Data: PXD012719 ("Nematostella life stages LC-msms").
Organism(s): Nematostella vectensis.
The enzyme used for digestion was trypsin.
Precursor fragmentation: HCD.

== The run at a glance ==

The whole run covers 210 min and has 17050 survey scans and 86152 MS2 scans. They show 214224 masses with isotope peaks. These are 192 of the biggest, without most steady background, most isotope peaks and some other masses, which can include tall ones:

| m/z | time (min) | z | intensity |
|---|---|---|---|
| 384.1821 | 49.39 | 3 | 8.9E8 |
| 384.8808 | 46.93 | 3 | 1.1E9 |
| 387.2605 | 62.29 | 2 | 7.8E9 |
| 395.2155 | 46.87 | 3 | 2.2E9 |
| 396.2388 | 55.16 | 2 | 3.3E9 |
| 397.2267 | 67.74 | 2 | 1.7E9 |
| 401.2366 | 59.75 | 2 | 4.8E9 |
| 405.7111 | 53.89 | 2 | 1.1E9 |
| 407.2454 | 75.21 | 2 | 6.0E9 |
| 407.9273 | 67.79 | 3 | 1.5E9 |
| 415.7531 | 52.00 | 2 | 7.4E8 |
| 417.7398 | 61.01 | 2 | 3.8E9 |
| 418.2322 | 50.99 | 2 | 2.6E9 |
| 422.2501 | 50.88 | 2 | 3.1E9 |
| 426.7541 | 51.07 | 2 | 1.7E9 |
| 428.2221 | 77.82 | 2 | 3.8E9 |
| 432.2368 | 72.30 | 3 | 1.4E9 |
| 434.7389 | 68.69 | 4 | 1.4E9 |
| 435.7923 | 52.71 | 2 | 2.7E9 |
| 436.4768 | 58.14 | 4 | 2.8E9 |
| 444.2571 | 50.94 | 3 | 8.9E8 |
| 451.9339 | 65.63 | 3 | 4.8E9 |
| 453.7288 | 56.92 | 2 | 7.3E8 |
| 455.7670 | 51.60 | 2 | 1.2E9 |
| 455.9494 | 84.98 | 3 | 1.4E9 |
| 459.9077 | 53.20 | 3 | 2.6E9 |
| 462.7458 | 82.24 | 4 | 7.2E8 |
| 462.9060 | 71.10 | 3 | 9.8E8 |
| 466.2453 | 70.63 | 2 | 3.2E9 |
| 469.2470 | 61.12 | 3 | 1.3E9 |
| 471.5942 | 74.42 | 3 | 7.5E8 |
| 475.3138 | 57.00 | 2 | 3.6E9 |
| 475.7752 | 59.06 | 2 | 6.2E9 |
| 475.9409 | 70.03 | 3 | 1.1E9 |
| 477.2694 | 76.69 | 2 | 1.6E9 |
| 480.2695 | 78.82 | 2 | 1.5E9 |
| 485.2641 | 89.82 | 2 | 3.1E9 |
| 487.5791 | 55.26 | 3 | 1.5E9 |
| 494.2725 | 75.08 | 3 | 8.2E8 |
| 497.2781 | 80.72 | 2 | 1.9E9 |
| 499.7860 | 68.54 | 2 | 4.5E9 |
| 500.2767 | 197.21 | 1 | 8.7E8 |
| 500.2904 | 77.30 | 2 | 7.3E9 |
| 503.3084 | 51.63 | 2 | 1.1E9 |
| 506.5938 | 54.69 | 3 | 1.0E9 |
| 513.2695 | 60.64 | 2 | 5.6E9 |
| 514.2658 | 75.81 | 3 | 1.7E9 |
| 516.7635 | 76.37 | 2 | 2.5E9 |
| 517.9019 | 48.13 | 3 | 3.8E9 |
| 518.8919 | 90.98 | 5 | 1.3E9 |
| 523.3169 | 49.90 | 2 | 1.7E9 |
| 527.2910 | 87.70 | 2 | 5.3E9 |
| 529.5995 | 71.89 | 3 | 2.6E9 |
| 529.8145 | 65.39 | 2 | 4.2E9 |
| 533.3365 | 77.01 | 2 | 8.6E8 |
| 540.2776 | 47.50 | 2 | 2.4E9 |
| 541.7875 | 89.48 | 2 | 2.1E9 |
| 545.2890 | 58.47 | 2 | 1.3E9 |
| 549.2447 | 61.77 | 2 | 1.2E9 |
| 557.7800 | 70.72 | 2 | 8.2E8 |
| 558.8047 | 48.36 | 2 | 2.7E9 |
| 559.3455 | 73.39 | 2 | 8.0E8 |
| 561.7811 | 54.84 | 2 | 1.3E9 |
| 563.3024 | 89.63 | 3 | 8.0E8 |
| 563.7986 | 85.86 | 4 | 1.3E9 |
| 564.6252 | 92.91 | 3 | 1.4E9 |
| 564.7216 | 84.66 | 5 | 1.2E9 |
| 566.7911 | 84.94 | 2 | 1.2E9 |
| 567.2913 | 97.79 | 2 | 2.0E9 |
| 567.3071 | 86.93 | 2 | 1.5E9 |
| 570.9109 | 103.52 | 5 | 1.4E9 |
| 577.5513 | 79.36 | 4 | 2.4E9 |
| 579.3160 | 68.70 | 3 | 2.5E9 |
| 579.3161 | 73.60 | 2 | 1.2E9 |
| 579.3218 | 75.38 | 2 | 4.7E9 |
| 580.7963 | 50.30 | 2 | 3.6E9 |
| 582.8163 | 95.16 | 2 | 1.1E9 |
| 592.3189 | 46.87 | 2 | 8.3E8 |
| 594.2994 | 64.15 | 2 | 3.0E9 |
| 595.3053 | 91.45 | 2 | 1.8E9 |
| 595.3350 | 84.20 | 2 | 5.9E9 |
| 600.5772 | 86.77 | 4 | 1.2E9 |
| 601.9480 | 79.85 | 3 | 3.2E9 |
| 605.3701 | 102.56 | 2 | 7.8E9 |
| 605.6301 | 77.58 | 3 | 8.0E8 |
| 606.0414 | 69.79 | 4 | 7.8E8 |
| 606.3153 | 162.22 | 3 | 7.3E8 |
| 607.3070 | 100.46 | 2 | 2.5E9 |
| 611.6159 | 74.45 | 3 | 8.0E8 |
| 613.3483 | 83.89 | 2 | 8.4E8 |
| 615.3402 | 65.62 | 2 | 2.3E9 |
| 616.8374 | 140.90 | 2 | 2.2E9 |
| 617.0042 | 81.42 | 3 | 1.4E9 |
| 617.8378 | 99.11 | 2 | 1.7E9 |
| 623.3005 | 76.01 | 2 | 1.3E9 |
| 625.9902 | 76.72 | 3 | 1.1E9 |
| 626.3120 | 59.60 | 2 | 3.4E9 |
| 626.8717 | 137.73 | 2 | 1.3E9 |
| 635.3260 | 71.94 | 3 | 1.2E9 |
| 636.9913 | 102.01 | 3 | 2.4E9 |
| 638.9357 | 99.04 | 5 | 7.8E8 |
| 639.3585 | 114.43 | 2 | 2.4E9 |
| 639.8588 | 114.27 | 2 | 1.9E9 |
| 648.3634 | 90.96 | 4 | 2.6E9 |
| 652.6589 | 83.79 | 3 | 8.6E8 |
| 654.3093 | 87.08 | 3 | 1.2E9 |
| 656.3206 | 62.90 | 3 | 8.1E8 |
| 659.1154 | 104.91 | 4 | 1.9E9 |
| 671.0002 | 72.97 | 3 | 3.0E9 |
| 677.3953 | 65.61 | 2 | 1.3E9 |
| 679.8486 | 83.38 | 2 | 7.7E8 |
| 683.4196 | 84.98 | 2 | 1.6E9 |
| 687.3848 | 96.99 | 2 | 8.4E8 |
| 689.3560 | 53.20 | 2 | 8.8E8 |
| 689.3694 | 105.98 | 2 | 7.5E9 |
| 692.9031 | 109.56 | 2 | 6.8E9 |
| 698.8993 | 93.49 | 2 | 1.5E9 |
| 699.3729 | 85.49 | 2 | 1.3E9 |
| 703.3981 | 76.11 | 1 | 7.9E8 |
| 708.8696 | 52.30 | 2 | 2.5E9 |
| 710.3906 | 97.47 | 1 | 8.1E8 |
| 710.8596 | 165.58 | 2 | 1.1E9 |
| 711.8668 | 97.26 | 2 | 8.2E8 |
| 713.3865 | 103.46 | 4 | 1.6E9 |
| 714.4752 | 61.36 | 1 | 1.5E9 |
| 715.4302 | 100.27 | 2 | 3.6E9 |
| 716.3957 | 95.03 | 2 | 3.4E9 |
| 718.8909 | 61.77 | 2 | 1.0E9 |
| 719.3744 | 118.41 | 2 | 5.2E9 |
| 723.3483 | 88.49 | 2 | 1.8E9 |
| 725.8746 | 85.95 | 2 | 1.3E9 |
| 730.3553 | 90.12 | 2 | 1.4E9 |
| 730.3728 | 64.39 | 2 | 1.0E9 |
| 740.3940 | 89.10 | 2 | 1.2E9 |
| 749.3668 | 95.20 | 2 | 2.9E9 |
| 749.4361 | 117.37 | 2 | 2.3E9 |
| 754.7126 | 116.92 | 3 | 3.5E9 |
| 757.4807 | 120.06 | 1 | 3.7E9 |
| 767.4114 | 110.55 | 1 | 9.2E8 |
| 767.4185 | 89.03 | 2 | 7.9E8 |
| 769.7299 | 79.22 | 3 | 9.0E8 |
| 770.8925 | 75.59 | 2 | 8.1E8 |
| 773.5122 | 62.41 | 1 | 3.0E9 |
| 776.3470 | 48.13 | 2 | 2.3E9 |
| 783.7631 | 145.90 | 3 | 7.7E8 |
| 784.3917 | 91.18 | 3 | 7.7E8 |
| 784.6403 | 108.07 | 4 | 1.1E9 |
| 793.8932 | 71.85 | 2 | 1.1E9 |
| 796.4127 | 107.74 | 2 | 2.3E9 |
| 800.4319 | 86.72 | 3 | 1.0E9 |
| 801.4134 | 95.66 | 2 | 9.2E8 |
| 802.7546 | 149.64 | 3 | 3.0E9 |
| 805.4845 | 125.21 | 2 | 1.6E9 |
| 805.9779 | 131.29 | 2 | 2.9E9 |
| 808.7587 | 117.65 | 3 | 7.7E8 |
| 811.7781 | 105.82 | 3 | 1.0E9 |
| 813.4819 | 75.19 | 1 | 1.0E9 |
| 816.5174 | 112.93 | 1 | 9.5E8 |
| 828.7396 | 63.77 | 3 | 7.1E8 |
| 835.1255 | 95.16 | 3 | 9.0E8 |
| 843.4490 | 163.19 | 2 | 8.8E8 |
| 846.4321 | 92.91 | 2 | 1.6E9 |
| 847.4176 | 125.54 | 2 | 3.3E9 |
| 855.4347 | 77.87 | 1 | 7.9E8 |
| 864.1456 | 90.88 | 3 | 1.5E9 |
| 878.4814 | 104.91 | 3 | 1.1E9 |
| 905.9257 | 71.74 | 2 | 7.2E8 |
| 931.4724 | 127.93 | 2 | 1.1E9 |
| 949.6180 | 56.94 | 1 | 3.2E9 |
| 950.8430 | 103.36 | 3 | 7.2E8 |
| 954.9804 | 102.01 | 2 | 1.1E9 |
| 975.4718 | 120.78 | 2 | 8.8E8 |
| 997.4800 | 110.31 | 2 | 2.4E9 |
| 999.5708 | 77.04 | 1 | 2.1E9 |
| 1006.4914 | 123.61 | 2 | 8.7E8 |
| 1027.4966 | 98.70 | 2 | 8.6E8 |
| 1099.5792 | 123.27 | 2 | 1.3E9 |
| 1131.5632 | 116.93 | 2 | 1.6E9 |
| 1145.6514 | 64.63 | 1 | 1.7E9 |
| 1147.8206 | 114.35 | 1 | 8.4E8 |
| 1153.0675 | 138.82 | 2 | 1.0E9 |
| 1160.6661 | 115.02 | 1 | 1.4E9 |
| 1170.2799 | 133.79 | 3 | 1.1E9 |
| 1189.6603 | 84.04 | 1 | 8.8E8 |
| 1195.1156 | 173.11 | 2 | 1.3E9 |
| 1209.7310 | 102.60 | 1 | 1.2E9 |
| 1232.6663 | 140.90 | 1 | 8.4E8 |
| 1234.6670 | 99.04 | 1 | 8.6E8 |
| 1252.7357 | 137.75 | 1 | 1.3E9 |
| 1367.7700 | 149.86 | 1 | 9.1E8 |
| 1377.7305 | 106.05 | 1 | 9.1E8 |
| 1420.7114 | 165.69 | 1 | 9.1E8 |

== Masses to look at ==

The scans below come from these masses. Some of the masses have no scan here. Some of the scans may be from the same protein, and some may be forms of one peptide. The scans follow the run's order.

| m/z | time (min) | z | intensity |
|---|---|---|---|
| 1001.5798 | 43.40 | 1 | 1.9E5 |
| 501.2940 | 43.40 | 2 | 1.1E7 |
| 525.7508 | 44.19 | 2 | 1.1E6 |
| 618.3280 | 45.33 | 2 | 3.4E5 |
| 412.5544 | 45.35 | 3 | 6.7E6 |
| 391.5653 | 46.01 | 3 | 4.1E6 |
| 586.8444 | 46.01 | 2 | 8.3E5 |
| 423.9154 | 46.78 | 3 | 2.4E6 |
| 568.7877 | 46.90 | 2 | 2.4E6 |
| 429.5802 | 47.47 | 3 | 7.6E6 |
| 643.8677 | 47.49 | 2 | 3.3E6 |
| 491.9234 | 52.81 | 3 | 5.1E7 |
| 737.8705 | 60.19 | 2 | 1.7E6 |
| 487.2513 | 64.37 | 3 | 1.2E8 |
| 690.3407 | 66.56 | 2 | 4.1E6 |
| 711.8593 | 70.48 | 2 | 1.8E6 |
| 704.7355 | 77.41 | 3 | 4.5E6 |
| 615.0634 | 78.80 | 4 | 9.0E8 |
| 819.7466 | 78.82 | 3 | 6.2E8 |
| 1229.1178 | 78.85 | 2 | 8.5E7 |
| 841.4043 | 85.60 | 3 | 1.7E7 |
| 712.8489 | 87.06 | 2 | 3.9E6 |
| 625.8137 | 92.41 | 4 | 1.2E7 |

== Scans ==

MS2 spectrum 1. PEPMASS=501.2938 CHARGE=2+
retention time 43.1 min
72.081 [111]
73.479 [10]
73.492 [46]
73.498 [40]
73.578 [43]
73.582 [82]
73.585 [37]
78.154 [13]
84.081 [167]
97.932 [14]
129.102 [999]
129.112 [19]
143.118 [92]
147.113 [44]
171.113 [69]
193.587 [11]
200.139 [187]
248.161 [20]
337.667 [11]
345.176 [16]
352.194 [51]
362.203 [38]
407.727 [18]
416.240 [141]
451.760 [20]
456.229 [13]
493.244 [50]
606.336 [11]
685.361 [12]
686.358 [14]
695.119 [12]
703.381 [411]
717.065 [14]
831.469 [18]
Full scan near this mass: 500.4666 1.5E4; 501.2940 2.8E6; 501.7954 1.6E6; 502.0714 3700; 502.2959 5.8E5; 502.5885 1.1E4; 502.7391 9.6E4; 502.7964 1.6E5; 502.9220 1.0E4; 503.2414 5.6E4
Rank 1: VAKPLMNTK (prob. 99%)
Source protein: Vitellogenin (NEMVEDRAFT_v1g205229, A7S177)
Fragment annotation: 72.081 = imm. V, 84.081 = imm. K-NH3, 129.102 = y1-H2O, 143.118 = a2, 147.113 = y1, 171.113 = b2, 248.161 = y2, 345.176 = y3-NH3, 352.194 = y6++, 362.203 = y3, 407.727 = y7-NH3++, 416.240 = y7++, 451.760 = y8++, 456.229 = int PLMN, 493.244 = y4, 686.358 = y6-NH3, 703.381 = y6, 831.469 = y7

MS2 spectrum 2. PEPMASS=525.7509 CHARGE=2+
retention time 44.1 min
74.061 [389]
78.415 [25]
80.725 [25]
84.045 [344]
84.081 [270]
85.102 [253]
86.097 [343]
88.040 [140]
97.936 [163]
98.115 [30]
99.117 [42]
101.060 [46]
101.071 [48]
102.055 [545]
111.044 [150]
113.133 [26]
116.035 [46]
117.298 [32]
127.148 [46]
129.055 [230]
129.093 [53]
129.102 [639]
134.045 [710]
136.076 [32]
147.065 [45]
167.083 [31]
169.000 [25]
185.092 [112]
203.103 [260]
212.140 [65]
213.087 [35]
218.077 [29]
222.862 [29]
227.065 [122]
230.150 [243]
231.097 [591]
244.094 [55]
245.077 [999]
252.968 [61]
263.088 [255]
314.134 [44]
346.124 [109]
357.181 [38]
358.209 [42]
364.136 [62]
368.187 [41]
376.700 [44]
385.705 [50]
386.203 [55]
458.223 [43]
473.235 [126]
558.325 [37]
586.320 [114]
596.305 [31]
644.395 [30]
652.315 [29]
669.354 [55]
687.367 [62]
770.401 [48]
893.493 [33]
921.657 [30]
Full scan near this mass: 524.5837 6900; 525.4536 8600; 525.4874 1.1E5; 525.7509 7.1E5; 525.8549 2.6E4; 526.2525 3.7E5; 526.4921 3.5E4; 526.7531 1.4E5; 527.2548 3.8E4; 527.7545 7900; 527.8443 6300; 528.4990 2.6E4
Rank 1: TKQDLTTED (prob. 99%)
Source protein: Vitellogenin (NEMVEDRAFT_v1g205229, A7S177)
Fragment annotation: 74.061 = a1, 84.045 = imm. E-H2O, 84.081 = imm. K-NH3, 86.097 = imm. L/I, 88.040 = imm. D, 101.071 = imm. Q, 102.055 = imm. E, 116.035 = y1-H2O, 134.045 = y1, 185.092 = int TT-H2O, 203.103 = int TT, 212.140 = b2-H2O, 213.087 = int TE-H2O, 230.150 = b2, 231.097 = int TE, 244.094 = int QD, 245.077 = y2-H2O, 263.088 = y2, 346.124 = y3-H2O, 358.209 = b3, 364.136 = y3, 385.705 = b7-H2O++, 458.223 = int QDLT, 473.235 = b4, 558.325 = a5, 586.320 = b5, 669.354 = b6-H2O, 687.367 = b6, 770.401 = b7-H2O

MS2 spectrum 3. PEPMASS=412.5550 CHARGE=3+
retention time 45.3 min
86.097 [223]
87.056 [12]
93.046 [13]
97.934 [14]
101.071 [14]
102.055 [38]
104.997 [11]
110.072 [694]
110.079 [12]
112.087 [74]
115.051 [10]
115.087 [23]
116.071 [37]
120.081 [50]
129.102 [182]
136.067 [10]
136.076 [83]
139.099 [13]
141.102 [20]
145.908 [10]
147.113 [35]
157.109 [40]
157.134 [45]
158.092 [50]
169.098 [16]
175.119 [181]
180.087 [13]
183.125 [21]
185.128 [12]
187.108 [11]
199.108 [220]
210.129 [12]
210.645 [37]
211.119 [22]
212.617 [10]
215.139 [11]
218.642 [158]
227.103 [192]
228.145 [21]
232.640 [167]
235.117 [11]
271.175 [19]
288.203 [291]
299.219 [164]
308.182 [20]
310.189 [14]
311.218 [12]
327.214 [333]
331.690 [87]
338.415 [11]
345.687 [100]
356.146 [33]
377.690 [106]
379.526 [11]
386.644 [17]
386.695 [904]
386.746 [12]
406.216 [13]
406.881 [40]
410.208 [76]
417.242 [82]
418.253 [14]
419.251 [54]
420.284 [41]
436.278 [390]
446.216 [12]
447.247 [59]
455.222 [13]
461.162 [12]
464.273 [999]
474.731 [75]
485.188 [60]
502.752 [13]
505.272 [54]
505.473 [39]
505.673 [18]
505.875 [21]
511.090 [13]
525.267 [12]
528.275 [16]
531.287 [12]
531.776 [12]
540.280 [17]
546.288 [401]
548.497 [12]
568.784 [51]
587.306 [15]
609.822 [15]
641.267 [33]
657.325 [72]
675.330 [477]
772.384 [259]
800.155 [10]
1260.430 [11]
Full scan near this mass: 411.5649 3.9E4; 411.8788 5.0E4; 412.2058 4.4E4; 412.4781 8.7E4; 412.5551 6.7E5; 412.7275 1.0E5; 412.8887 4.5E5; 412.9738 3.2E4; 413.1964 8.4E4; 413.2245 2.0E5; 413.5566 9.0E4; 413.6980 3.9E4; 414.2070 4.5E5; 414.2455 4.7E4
Rank 1: RAVHPEEELR (prob. 99%)
Source protein: Vitellogenin (NEMVEDRAFT_v1g205229, A7S177)
Fragment annotation: 86.097 = imm. L/I, 102.055 = imm. E, 110.072 = imm. H, 112.087 = imm. R-NH3, 157.109 = y1-H2O, 158.092 = y1-NH3, 175.119 = y1, 199.108 = int PE-CO, 211.119 = b2-NH3, 227.103 = int PE, 228.145 = b2, 232.640 = b4++, 235.117 = int HP, 271.175 = y2-NH3, 288.203 = y2, 299.219 = a3, 310.189 = b3-NH3, 327.214 = b3, 345.687 = b6++, 356.146 = int PEE, 377.690 = y6-H2O++, 386.695 = y6++, 406.881 = prec-NH3+++, 410.208 = b7++, 417.242 = y3, 436.278 = a4, 446.216 = y7-H2O++, 447.247 = b4-NH3, 455.222 = y7++, 464.273 = b4, 474.731 = b8++, 485.188 = int PEEE, 528.275 = y4-H2O, 540.280 = y9++, 546.288 = y4, 657.325 = y5-H2O, 675.330 = y5, 772.384 = y6

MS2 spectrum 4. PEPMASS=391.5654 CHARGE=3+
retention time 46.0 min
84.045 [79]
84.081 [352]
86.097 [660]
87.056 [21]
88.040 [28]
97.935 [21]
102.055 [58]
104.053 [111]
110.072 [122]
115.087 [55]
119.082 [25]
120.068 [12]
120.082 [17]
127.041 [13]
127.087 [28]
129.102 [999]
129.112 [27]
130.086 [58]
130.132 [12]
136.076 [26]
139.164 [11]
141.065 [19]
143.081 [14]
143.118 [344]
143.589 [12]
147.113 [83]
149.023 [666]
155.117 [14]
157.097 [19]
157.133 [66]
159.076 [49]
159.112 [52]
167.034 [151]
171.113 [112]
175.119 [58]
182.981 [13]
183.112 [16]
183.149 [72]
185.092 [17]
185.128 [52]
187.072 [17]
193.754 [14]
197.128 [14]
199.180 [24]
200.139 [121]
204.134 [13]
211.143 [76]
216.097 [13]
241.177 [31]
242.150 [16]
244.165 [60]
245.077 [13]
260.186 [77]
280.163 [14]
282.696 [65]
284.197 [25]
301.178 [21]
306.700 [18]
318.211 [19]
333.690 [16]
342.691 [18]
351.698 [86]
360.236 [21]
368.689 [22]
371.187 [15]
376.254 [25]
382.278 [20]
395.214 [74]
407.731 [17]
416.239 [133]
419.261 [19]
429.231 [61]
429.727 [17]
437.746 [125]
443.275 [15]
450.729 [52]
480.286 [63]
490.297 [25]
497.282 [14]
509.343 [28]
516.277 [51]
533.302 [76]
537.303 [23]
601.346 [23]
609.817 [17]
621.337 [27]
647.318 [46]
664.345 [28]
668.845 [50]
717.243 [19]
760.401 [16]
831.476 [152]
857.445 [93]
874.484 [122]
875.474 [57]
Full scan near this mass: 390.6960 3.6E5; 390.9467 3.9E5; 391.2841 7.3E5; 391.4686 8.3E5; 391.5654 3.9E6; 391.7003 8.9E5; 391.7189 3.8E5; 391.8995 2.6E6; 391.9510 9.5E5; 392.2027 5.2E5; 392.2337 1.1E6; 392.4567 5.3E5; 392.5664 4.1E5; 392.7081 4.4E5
Relative to scan 1, this peptide measures about 171.10 Da heavier. Recurring here: scan 1's b2 and y1. Moved by the same mass, divided by the ion's charge: scan 1's y2 to 419.261 (y3 here), y3 to 533.302 (y4 here), y4 to 664.345 (y5 here), y6 to 874.484 (y7 here), y6++ to 437.746 (y7++ here).
Rank 1: VAKPLMNTK[+43.0058]K (prob. 90%)
Source protein: Vitellogenin (NEMVEDRAFT_v1g205229, A7S177)
Fragment annotation: 84.081 = imm. K-NH3, 86.097 = imm. L/I, 87.056 = imm. N, 104.053 = imm. M, 129.102 = y1-H2O, 130.086 = y1-NH3, 143.118 = a2, 147.113 = y1, 171.113 = b2, 318.211 = y2, 419.261 = y3, 429.231 = y7-NH3++, 437.746 = y7++, 509.343 = b5, 516.277 = y4-NH3, 533.302 = y4, 537.303 = y9++, 647.318 = y5-NH3, 664.345 = y5, 760.401 = y6-NH3, 857.445 = y7-NH3, 874.484 = y7

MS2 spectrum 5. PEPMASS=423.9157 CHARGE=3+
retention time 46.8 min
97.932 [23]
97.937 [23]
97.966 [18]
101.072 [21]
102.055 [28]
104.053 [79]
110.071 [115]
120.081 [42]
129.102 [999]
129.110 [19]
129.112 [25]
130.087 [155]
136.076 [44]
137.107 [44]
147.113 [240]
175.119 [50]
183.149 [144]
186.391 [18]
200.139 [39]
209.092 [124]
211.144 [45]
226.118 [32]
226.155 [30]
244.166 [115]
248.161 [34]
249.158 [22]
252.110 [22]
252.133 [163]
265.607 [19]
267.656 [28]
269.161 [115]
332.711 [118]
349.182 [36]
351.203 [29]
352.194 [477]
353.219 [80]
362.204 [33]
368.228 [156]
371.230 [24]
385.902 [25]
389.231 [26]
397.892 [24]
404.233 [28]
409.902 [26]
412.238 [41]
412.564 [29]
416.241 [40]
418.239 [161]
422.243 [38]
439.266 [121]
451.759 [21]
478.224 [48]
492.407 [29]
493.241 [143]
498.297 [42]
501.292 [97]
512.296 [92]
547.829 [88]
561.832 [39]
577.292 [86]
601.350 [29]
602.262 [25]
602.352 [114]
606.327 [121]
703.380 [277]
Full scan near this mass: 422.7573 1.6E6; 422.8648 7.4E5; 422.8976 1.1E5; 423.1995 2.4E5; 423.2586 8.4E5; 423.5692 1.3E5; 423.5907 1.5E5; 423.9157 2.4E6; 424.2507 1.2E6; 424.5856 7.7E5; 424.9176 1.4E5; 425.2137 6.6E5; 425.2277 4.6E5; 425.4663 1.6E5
Compared with scan 1, this peptide measures about 268.15 Da heavier. The peaks in common include scan 1's y1, y2, y3, y4, y6, y6++, y7++ and y8++. Moved by the same mass: scan 1's b2 to 439.266 (b4 here).
Rank 1: [+26.0157]-NKVAKPLMNTK (prob. 90%)
Source protein: Vitellogenin (NEMVEDRAFT_v1g205229, A7S177)
Fragment annotation: 104.053 = imm. M, 129.102 = y1-H2O, 130.087 = y1-NH3, 147.113 = y1, 183.149 = int PL-CO, 200.139 = int AK, 211.144 = int PL, 226.155 = int KP, 248.161 = y2, 252.133 = b2-NH3, 269.161 = b2, 332.711 = b6++, 351.203 = b3-NH3, 352.194 = y6++, 362.204 = y3, 368.228 = b3, 416.241 = y7++, 418.239 = prec-NH3+++, 422.243 = b4-NH3, 439.266 = b4, 451.759 = y8++, 493.241 = y4, 501.292 = y9++, 606.327 = y5, 703.380 = y6

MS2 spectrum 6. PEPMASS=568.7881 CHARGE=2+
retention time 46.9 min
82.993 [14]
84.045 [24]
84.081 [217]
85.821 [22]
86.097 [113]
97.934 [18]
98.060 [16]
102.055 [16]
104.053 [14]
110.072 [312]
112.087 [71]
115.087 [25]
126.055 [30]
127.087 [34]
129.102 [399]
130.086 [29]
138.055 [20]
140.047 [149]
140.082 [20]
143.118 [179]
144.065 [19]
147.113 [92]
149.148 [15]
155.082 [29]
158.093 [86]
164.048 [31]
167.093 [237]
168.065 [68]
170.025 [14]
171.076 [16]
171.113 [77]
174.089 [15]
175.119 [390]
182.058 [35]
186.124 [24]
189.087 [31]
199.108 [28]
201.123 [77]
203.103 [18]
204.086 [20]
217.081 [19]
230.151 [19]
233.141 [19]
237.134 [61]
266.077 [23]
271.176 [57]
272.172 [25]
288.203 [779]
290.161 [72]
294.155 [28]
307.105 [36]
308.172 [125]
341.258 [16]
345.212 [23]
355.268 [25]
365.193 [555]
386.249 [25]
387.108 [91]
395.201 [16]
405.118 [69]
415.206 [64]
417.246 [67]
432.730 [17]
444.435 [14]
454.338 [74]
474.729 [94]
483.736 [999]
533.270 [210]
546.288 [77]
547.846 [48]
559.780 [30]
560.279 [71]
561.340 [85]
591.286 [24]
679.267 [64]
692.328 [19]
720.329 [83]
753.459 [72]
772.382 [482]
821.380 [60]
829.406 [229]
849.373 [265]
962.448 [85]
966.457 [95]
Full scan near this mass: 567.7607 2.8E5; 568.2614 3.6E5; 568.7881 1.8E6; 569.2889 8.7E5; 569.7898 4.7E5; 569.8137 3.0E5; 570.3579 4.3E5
Rank 1: AVHPE[+57.0215]EELR (prob. 35%); AVH[+57.0215]PEEELR (prob. 30%); something else (prob. 35%)
Source protein: Vitellogenin (NEMVEDRAFT_v1g205229, A7S177), if the peptide is right
Fragment annotation under the best match: 84.045 = imm. E-H2O, 86.097 = imm. L/I, 102.055 = imm. E, 110.072 = imm. H, 112.087 = imm. R-NH3, 143.118 = a2, 158.093 = y1-NH3, 171.113 = b2, 175.119 = y1, 237.134 = int VH, 271.176 = y2-NH3, 288.203 = y2, 290.161 = b3-H2O, 308.172 = b3, 415.206 = y6++, 417.246 = y3, 474.729 = y7-H2O++, 483.736 = y7++, 533.270 = y8++, 546.288 = y4, 559.780 = prec-H2O++, 560.279 = prec-NH3++, 591.286 = b5, 720.329 = b6, 821.380 = a7, 829.406 = y6, 849.373 = b7, 966.457 = y7

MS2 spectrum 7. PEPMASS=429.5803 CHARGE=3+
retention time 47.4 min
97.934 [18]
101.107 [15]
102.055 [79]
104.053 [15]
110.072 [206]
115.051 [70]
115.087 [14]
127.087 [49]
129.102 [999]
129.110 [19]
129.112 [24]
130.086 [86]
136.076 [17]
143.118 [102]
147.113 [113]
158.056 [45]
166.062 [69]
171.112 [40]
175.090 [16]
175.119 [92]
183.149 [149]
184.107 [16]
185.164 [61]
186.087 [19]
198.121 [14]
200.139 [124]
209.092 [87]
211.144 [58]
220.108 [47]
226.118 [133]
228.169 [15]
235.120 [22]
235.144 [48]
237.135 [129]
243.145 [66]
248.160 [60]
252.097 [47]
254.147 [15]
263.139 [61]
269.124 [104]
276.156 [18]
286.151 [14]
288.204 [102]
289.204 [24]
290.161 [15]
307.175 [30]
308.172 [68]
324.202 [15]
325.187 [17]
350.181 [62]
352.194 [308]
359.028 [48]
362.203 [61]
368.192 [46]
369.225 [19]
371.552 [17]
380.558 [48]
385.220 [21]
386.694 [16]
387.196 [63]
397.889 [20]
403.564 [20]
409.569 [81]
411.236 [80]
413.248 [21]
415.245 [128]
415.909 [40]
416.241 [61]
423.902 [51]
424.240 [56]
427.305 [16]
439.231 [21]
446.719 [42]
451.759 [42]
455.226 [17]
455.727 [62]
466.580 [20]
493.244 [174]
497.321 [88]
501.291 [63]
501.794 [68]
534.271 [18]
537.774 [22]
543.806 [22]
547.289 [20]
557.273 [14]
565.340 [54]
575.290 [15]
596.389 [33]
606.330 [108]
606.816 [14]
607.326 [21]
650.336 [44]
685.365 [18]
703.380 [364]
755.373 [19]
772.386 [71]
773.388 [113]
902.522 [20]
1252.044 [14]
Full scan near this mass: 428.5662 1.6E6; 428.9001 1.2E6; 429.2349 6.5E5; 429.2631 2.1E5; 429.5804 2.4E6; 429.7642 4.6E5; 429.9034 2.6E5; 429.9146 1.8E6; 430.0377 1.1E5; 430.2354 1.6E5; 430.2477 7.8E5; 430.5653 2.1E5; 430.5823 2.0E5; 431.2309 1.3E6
Compared with scan 5, the neutral mass is about 16.99 Da heavier. Recurring here: scan 5's y3, y4, y5, y6, y6++, y7++, y8++ and y9++. Moved by the same mass: that scan's b2 to 286.151, b3 to 385.220.
Rank 1: [+43.0058]-NKVAKPLMNTK (prob. 90%)
Source protein: Vitellogenin (NEMVEDRAFT_v1g205229, A7S177)
Fragment annotation: 101.107 = imm. K, 104.053 = imm. M, 129.102 = y1-H2O, 130.086 = y1-NH3, 147.113 = y1, 158.056 = b1, 184.107 = b3-H2O++, 248.160 = y2, 269.124 = b2-NH3, 286.151 = b2, 352.194 = y6++, 362.203 = y3, 368.192 = b3-NH3, 385.220 = b3, 416.241 = y7++, 423.902 = prec-NH3+++, 424.240 = prec-NH3+++ iso1, 427.305 = int KVAK, 439.231 = b4-NH3, 451.759 = y8++, 493.244 = y4, 501.291 = y9++, 501.794 = y9++ iso1, 557.273 = int PLMNT, 565.340 = y10++, 606.330 = y5, 685.365 = y6-H2O, 703.380 = y6

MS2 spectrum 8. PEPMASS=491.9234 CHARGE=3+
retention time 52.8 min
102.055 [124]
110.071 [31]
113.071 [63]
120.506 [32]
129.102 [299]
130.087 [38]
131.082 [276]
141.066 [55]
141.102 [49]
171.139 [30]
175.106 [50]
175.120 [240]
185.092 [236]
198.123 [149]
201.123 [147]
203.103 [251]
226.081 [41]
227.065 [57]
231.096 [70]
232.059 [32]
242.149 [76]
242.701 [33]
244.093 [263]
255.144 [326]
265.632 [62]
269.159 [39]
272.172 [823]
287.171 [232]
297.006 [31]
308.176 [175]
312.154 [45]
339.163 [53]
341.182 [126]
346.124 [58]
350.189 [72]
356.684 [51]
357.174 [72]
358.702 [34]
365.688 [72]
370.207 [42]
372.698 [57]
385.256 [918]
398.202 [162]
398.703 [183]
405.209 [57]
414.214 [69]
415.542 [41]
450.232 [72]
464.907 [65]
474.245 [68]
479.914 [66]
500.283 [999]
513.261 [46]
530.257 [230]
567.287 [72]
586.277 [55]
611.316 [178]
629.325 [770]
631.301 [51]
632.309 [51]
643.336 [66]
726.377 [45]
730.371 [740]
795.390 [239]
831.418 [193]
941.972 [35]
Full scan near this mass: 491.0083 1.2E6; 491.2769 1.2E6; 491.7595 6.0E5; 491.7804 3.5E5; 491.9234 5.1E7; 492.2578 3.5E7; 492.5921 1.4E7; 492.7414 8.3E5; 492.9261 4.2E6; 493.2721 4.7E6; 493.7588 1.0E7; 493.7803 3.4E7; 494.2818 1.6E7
Rank 1: [+57.0215]-TKQDLTTEDIPR (prob. 50%); TK[+57.0215]QDLTTEDIPR (prob. 25%); something else (prob. 25%)
Source protein: Vitellogenin (NEMVEDRAFT_v1g205229, A7S177), if the peptide is right
Fragment annotation under the best match: 102.055 = imm. E, 131.082 = a1, 175.106 = int TT-CO, 175.120 = y1, 185.092 = int TT-H2O, 203.103 = int TT, 231.096 = int TE, 244.093 = int QD, 255.144 = y2-NH3, 265.632 = b4++, 269.159 = b2-H2O, 272.172 = y2, 287.171 = b2, 346.124 = int TED, 356.684 = y6-H2O++, 357.174 = y6-NH3++, 365.688 = y6++, 372.698 = b6++, 385.256 = y3, 398.202 = b3-NH3, 414.214 = b7-H2O++, 500.283 = y4, 530.257 = b4, 611.316 = y5-H2O, 629.325 = y5, 643.336 = b5, 726.377 = b6-H2O, 730.371 = y6, 831.418 = y7

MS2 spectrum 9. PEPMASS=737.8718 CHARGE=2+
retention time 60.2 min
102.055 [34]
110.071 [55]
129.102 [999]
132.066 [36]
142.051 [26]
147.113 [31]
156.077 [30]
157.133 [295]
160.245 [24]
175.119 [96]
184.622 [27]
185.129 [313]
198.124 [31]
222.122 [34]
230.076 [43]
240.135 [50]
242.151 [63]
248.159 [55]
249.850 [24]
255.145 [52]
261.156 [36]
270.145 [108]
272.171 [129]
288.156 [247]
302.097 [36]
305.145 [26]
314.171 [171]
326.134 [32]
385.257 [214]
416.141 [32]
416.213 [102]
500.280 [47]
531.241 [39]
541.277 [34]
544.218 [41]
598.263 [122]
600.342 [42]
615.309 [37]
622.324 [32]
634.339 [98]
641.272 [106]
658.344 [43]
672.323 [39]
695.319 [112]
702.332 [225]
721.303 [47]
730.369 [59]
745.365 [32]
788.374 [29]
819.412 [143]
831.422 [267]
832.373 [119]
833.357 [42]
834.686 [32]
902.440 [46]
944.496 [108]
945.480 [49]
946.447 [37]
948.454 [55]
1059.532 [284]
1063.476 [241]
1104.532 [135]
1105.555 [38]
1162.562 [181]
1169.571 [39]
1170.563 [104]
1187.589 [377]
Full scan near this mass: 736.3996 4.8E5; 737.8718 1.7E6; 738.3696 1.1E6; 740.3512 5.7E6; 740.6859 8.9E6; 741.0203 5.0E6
Rank 1: TK[+58.0055]QDLTTEDIPR (prob. 60%); something else (prob. 40%)
Source protein: Vitellogenin (NEMVEDRAFT_v1g205229, A7S177), if the peptide is right
Fragment annotation: 102.055 = imm. E, 175.119 = y1, 255.145 = y2-NH3, 270.145 = b2-H2O, 272.171 = y2, 288.156 = b2, 385.257 = y3, 416.213 = b3, 500.280 = y4, 531.241 = b4, 730.369 = y6, 745.365 = b6, 831.422 = y7, 944.496 = y8, 1059.532 = y9, 1169.571 = y10-H2O, 1170.563 = y10-NH3, 1187.589 = y10

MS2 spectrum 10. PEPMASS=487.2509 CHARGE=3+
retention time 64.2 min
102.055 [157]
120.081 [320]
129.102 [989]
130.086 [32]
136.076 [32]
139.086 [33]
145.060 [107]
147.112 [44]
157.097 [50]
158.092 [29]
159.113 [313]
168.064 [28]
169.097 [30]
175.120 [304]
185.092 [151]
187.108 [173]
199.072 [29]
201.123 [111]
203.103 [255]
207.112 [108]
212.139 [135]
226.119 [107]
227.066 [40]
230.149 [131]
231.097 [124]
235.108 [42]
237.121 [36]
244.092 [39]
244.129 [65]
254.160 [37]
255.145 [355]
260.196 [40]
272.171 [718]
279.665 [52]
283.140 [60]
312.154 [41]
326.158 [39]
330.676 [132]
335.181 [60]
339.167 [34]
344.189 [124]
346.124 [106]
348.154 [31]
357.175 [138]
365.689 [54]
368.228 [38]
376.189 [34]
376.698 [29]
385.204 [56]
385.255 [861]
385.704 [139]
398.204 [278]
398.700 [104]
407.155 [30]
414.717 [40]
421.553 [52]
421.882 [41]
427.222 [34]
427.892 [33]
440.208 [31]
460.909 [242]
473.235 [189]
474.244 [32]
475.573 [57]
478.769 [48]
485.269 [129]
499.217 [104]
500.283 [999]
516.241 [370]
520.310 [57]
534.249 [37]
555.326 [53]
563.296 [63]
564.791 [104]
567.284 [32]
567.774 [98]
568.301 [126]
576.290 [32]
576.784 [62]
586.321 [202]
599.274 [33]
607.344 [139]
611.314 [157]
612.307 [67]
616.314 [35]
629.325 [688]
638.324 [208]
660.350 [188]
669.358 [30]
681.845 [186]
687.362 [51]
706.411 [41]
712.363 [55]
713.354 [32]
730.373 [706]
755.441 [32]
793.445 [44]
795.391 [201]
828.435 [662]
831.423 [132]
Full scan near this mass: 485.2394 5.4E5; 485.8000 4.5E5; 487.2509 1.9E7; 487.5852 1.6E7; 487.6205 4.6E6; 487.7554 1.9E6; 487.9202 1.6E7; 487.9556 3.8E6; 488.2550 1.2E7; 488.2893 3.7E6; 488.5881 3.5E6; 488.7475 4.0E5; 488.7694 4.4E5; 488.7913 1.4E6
Rank 1: no reliable match

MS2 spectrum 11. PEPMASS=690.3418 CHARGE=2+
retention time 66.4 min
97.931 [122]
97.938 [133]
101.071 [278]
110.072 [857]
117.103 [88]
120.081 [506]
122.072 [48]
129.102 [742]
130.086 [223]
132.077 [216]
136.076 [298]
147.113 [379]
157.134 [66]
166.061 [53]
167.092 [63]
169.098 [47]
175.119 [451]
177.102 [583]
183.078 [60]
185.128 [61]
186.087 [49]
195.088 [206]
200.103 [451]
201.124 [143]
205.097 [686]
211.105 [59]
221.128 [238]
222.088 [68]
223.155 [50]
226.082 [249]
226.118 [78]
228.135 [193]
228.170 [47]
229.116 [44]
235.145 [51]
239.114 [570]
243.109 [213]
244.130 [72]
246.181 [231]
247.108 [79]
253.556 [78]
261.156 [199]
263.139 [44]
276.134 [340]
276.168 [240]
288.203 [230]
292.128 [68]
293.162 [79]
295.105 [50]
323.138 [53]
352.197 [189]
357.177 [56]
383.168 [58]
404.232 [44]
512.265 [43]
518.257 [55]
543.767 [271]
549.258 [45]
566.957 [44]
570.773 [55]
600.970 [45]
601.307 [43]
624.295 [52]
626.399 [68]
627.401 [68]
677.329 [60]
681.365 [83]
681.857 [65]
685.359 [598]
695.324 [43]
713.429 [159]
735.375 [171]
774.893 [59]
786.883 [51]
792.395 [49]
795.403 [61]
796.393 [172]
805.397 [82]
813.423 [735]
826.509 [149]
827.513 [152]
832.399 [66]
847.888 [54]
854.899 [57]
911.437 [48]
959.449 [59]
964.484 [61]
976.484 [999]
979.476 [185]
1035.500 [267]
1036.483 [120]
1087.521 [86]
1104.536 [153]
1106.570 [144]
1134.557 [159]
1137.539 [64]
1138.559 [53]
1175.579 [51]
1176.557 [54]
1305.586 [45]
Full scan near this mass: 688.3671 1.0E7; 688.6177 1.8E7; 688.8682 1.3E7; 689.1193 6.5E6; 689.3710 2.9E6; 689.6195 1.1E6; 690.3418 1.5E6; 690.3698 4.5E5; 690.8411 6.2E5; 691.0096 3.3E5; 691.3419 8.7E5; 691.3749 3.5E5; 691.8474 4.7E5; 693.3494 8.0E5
Rank 1: GFAQYQQ[-17.0265]GIQTR (prob. 55%); GFAQYQQGIQ[-17.0265]TR (prob. 10%); something else (prob. 35%)
Source protein: Vitellogenin (NEMVEDRAFT_v1g205229, A7S177), if the peptide is right
Fragment annotation under the best match: 101.071 = imm. Q, 120.081 = imm. F, 136.076 = imm. Y, 175.119 = y1, 177.102 = a2, 205.097 = b2, 276.134 = b3, 276.168 = y2, 543.767 = y9-H2O++, 685.359 = y6, 795.403 = y7-H2O, 796.393 = y7-NH3, 813.423 = y7, 959.449 = y8-NH3, 976.484 = y8, 1087.521 = y9-NH3, 1104.536 = y9, 1175.579 = y10

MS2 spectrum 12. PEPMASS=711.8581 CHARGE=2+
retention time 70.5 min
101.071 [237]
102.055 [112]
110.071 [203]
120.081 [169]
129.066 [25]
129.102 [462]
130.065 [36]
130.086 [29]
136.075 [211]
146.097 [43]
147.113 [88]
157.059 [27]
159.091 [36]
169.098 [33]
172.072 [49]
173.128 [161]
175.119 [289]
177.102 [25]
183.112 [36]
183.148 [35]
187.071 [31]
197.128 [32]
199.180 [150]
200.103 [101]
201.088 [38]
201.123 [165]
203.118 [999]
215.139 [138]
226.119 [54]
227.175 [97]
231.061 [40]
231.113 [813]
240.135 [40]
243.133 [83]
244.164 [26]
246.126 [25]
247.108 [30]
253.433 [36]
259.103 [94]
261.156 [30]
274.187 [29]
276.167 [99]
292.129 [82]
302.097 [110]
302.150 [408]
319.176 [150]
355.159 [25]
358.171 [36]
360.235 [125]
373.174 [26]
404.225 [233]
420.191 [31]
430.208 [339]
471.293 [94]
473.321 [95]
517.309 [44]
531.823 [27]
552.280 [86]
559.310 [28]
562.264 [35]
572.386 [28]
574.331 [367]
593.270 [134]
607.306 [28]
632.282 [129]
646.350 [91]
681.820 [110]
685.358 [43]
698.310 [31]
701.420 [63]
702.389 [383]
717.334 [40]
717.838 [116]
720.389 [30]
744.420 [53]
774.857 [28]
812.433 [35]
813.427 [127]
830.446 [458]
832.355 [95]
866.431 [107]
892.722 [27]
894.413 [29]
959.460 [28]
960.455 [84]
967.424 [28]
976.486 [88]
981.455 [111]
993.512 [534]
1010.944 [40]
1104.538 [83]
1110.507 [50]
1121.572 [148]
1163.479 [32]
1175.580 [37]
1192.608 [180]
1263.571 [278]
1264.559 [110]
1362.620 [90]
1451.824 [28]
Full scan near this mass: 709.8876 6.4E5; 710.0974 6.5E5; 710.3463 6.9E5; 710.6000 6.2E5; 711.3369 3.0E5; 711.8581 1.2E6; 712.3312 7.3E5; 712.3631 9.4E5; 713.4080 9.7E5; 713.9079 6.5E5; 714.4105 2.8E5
Rank 1: [+26.0157]-GFAQYQQGIQTR (prob. 90%)
Source protein: Vitellogenin (NEMVEDRAFT_v1g205229, A7S177)
Fragment annotation: 101.071 = imm. Q, 120.081 = imm. F, 136.075 = imm. Y, 175.119 = y1, 200.103 = int AQ, 203.118 = a2, 231.113 = b2, 276.167 = y2, 292.129 = int QY, 302.150 = b3, 404.225 = y3, 420.191 = int QYQ, 430.208 = b4, 517.309 = y4, 552.280 = y9-H2O++, 574.331 = y5, 593.270 = b5, 685.358 = y6-NH3, 702.389 = y6, 812.433 = y7-H2O, 813.427 = y7-NH3, 830.446 = y7, 832.355 = b7-NH3, 976.486 = y8-NH3, 993.512 = y8, 1104.538 = y9-NH3, 1121.572 = y9, 1175.580 = y10-NH3, 1192.608 = y10

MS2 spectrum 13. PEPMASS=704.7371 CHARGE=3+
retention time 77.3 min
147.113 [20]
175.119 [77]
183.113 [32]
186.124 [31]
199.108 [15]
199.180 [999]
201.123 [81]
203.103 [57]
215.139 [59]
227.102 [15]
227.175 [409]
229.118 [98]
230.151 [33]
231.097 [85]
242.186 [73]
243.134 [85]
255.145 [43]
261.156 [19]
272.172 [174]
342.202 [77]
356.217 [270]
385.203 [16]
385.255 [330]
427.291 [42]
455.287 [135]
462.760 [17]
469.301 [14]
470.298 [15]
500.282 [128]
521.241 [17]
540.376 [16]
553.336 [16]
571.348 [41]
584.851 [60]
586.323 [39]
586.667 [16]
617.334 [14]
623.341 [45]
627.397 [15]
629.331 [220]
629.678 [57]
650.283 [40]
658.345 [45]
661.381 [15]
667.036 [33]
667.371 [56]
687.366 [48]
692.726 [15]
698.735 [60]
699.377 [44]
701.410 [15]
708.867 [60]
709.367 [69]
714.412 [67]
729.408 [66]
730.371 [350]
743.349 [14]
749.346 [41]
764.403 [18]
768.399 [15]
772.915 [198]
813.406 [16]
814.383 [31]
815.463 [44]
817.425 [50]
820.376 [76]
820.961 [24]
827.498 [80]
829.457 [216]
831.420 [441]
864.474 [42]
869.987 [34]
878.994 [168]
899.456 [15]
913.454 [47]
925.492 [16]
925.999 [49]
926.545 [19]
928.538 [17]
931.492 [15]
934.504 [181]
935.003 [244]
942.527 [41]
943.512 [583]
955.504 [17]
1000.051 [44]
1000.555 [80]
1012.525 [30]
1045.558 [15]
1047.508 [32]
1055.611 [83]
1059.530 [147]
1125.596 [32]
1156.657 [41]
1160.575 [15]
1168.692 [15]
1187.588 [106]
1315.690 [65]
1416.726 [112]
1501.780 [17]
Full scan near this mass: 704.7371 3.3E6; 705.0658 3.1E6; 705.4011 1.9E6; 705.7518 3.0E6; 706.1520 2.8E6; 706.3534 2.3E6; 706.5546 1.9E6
Rank 1: LIEVLKTKQDLTTEDIPR (prob. 99%)
Source protein: Vitellogenin (NEMVEDRAFT_v1g205229, A7S177)
Fragment annotation: 175.119 = y1, 199.180 = a2, 201.123 = int EV-CO, 203.103 = int TT, 215.139 = int LT, 227.175 = b2, 229.118 = int EV, 230.151 = int KT, 242.186 = int LK, 243.134 = int IE, 255.145 = y2-NH3, 272.172 = y2, 342.202 = int IEV, 356.217 = b3, 385.255 = y3, 427.291 = a4, 455.287 = b4, 470.298 = int EVLK, 500.282 = y4, 584.851 = b10++, 629.331 = y5, 658.345 = y11++, 667.036 = y17+++, 667.371 = y17+++ iso1, 698.735 = prec-H2O+++, 708.867 = y12++, 709.367 = y12++ iso1, 730.371 = y6, 764.403 = y13-NH3++, 772.915 = y13++, 813.406 = y7-H2O, 829.457 = y14++, 831.420 = y7, 864.474 = b15++, 869.987 = y15-H2O++, 878.994 = y15++, 934.504 = y16-H2O++, 935.003 = y16-NH3++, 943.512 = y16++, 1000.051 = y17++, 1000.555 = y17++ iso1, 1059.530 = y9, 1168.692 = b10, 1187.588 = y10, 1315.690 = y11, 1416.726 = y12
Apparently also in the isolation window: TEMNLAVEMENK (2+), giving 147.113 = y1, 231.097 = b2, 261.156 = y2, 521.241 = y4, 650.283 = y5, 749.346 = y6, 1047.508 = y9

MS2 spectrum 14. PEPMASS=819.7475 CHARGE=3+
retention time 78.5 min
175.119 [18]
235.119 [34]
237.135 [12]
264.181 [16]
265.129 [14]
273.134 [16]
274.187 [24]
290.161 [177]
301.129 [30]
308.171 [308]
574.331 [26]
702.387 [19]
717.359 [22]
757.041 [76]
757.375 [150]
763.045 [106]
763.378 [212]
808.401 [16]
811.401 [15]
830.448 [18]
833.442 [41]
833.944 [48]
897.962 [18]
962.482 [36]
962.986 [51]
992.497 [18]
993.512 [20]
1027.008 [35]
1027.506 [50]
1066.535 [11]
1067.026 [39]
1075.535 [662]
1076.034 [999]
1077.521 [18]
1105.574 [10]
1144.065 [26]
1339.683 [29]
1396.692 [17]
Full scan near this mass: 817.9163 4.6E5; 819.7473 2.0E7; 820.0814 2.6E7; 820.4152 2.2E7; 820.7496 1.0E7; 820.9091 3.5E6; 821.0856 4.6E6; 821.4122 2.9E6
Compared with scan 12, this peptide measures about 1034.52 Da heavier. Shared peaks include that scan's y1, y5, y6, y7 and y8.
Rank 1: AVHPEEELRGFAQYQQGIQTR (prob. 99%)
Source protein: Vitellogenin (NEMVEDRAFT_v1g205229, A7S177)
Fragment annotation: 175.119 = y1, 235.119 = int HP, 237.135 = int VH, 290.161 = b3-H2O, 308.171 = b3, 574.331 = y5, 702.387 = y6, 717.359 = y18+++, 763.045 = y19+++, 763.378 = y19+++ iso1, 830.448 = y7, 833.442 = y14++, 833.944 = y14++ iso1, 897.962 = y15++, 962.482 = y16++, 962.986 = y16++ iso1, 993.512 = y8, 1027.008 = y17++, 1027.506 = b18++, 1066.535 = y18-H2O++, 1067.026 = y18-NH3++, 1075.535 = y18++, 1076.034 = y18++ iso1, 1144.065 = y19++, 1339.683 = y11, 1396.692 = y12

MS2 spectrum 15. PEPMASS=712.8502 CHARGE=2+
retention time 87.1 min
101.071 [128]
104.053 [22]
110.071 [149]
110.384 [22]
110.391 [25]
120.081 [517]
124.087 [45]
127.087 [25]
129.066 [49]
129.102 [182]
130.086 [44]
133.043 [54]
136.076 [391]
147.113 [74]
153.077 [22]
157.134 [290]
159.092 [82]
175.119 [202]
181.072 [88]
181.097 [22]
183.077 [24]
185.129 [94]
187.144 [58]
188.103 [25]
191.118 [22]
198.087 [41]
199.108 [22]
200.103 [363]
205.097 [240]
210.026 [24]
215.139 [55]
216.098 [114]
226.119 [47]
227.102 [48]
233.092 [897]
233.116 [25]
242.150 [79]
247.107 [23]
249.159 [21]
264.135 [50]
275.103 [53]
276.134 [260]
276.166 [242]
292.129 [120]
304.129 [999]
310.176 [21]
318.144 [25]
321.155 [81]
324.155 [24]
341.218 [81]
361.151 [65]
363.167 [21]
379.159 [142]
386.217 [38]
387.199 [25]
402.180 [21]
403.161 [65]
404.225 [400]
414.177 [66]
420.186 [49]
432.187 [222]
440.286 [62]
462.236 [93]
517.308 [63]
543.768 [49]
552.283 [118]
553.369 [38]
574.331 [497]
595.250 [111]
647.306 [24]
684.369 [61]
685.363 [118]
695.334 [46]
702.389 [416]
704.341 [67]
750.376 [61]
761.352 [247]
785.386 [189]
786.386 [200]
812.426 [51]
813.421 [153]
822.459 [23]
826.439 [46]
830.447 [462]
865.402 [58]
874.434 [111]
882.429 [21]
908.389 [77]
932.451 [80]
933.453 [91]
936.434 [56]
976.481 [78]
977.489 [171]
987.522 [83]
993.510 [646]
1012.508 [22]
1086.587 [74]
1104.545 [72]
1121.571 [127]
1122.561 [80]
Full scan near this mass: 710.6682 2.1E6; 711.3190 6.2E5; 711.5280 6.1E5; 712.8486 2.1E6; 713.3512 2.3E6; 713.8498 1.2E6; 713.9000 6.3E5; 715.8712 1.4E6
Compared with scan 12, the neutral mass is about 1.98 Da heavier. Recurring here: that scan's y2, y3, y4, y5, y6, y7, y8 and y9. Shifted by that mass: that scan's b2 to 233.092, b3 to 304.129, b4 to 432.187, b5 to 595.250.
Rank 1: [+27.9949]-GFAQYQQGIQTR (prob. 85%); something else (prob. 15%)
Source protein: Vitellogenin (NEMVEDRAFT_v1g205229, A7S177)
Fragment annotation: 101.071 = imm. Q, 120.081 = imm. F, 136.076 = imm. Y, 175.119 = y1, 200.103 = int AQ, 205.097 = a2, 233.092 = b2, 242.150 = int IQ, 264.135 = int QY-CO, 276.134 = a3, 276.166 = y2, 292.129 = int QY, 304.129 = b3, 363.167 = int AQY, 386.217 = y3-H2O, 387.199 = y3-NH3, 404.225 = y3, 414.177 = b4-H2O, 420.186 = int QYQ, 432.187 = b4, 517.308 = y4, 552.283 = y9-H2O++, 574.331 = y5, 595.250 = b5, 685.363 = y6-NH3, 702.389 = y6, 704.341 = prec-NH3++, 813.421 = y7-NH3, 830.447 = y7, 908.389 = b8, 976.481 = y8-NH3, 993.510 = y8, 1104.545 = y9-NH3, 1121.571 = y9

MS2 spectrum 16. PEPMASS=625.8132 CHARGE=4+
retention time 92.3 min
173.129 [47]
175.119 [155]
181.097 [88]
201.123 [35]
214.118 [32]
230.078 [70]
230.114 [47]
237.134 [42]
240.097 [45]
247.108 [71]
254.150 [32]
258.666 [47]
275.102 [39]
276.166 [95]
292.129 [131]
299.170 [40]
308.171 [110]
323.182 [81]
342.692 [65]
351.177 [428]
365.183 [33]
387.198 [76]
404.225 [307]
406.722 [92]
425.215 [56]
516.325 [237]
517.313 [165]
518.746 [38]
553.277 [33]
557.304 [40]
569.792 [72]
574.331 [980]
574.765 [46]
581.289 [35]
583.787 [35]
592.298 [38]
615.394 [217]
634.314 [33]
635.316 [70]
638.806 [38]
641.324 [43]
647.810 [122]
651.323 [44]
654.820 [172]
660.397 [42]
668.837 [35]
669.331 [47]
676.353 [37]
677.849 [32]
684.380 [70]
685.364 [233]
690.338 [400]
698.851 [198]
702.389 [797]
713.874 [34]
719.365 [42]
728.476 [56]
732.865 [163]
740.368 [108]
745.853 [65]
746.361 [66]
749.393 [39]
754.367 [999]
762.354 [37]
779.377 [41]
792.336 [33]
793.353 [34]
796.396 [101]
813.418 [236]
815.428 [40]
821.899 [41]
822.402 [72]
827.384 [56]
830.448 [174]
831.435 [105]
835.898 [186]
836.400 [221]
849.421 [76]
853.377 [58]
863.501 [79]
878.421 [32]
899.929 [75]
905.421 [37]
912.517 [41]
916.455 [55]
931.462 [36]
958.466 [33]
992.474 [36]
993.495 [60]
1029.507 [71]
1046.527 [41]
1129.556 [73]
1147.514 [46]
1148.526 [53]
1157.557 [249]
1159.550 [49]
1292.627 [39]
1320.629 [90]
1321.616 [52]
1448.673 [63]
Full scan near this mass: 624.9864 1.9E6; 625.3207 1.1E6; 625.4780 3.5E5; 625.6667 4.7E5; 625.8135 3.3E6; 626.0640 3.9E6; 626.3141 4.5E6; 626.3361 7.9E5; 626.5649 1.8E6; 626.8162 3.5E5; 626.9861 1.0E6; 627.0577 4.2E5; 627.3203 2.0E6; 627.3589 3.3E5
Against scan 14, the neutral mass is about 43.00 Da heavier. Recurring here: that scan's y1, y5, y6 and y7. Shifted by that mass: scan 14's b3 to 351.177.
Rank 1: [+43.0058]-AVHPEEELRGFAQYQQGIQTR (prob. 70%); something else (prob. 30%)
Source protein: Vitellogenin (NEMVEDRAFT_v1g205229, A7S177), if the peptide is right
Fragment annotation: 175.119 = y1, 214.118 = b2, 230.114 = int QT, 237.134 = int VH, 276.166 = y2, 292.129 = int QY, 299.170 = int QGI, 323.182 = a3, 342.692 = y6-H2O++, 351.177 = b3, 387.198 = y3-NH3, 404.225 = y3, 406.722 = y7-H2O++, 517.313 = y4, 557.304 = y5-NH3, 574.331 = y5, 581.289 = b10++, 654.820 = b11++, 684.380 = y6-H2O, 685.364 = y6-NH3, 690.338 = b12++, 698.851 = y12++, 702.389 = y6, 745.853 = b13-NH3++, 746.361 = b13-NH3++ iso1, 754.367 = b13++, 813.418 = y7-NH3, 827.384 = b14-NH3++, 830.448 = y7, 835.898 = b14++, 836.400 = b14++ iso1, 899.929 = b15++, 992.474 = b17++

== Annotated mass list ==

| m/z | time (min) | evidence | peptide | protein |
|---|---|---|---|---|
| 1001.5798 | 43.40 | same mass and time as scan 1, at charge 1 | VAKPLMNTK | Vitellogenin (A7S177) |
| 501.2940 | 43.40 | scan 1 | VAKPLMNTK | Vitellogenin (A7S177) |
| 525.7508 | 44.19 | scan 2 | TKQDLTTED | Vitellogenin (A7S177) |
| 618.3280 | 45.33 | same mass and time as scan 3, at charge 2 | RAVHPEEELR | Vitellogenin (A7S177) |
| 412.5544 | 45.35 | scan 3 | RAVHPEEELR | Vitellogenin (A7S177) |
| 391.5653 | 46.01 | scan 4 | VAKPLMNTK[+43.0058]K | Vitellogenin (A7S177) |
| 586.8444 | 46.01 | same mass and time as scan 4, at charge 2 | VAKPLMNTK[+43.0058]K | Vitellogenin (A7S177) |
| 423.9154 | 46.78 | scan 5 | [+26.0157]-NKVAKPLMNTK | Vitellogenin (A7S177) |
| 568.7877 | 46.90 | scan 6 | AVHPE[+57.0215]EELR (only a guess) | Vitellogenin (A7S177), if the peptide is right |
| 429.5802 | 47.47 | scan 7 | [+43.0058]-NKVAKPLMNTK | Vitellogenin (A7S177) |
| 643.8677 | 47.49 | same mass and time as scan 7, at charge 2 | [+43.0058]-NKVAKPLMNTK | Vitellogenin (A7S177) |
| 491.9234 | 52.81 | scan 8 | [+57.0215]-TKQDLTTEDIPR (uncertain) | Vitellogenin (A7S177), if the peptide is right |
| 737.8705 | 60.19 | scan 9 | TK[+58.0055]QDLTTEDIPR (uncertain) | Vitellogenin (A7S177), if the peptide is right |
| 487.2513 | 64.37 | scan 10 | unknown | - |
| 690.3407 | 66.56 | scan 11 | GFAQYQQ[-17.0265]GIQTR (uncertain) | Vitellogenin (A7S177), if the peptide is right |
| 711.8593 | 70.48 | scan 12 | [+26.0157]-GFAQYQQGIQTR | Vitellogenin (A7S177) |
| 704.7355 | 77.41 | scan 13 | LIEVLKTKQDLTTEDIPR | Vitellogenin (A7S177) |
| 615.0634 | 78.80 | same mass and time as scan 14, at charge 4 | AVHPEEELRGFAQYQQGIQTR | Vitellogenin (A7S177) |
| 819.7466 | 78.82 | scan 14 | AVHPEEELRGFAQYQQGIQTR | Vitellogenin (A7S177) |
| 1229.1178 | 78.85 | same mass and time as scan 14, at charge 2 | AVHPEEELRGFAQYQQGIQTR | Vitellogenin (A7S177) |
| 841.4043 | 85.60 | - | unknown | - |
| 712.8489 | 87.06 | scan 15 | [+27.9949]-GFAQYQQGIQTR | Vitellogenin (A7S177) |
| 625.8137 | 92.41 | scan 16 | [+43.0058]-AVHPEEELRGFAQYQQGIQTR (uncertain) | Vitellogenin (A7S177), if the peptide is right |

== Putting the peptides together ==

- Scans 1, 2, 3, 4, 5, 7, 12, 13, 14 and 15: 8 peptides of Vitellogenin (NEMVEDRAFT_v1g205229, A7S177). These scans cover residues 344-355, 361-382 and 386-403 of its 1488 residues. Scans 6, 8, 9, 11 and 16 may belong here too.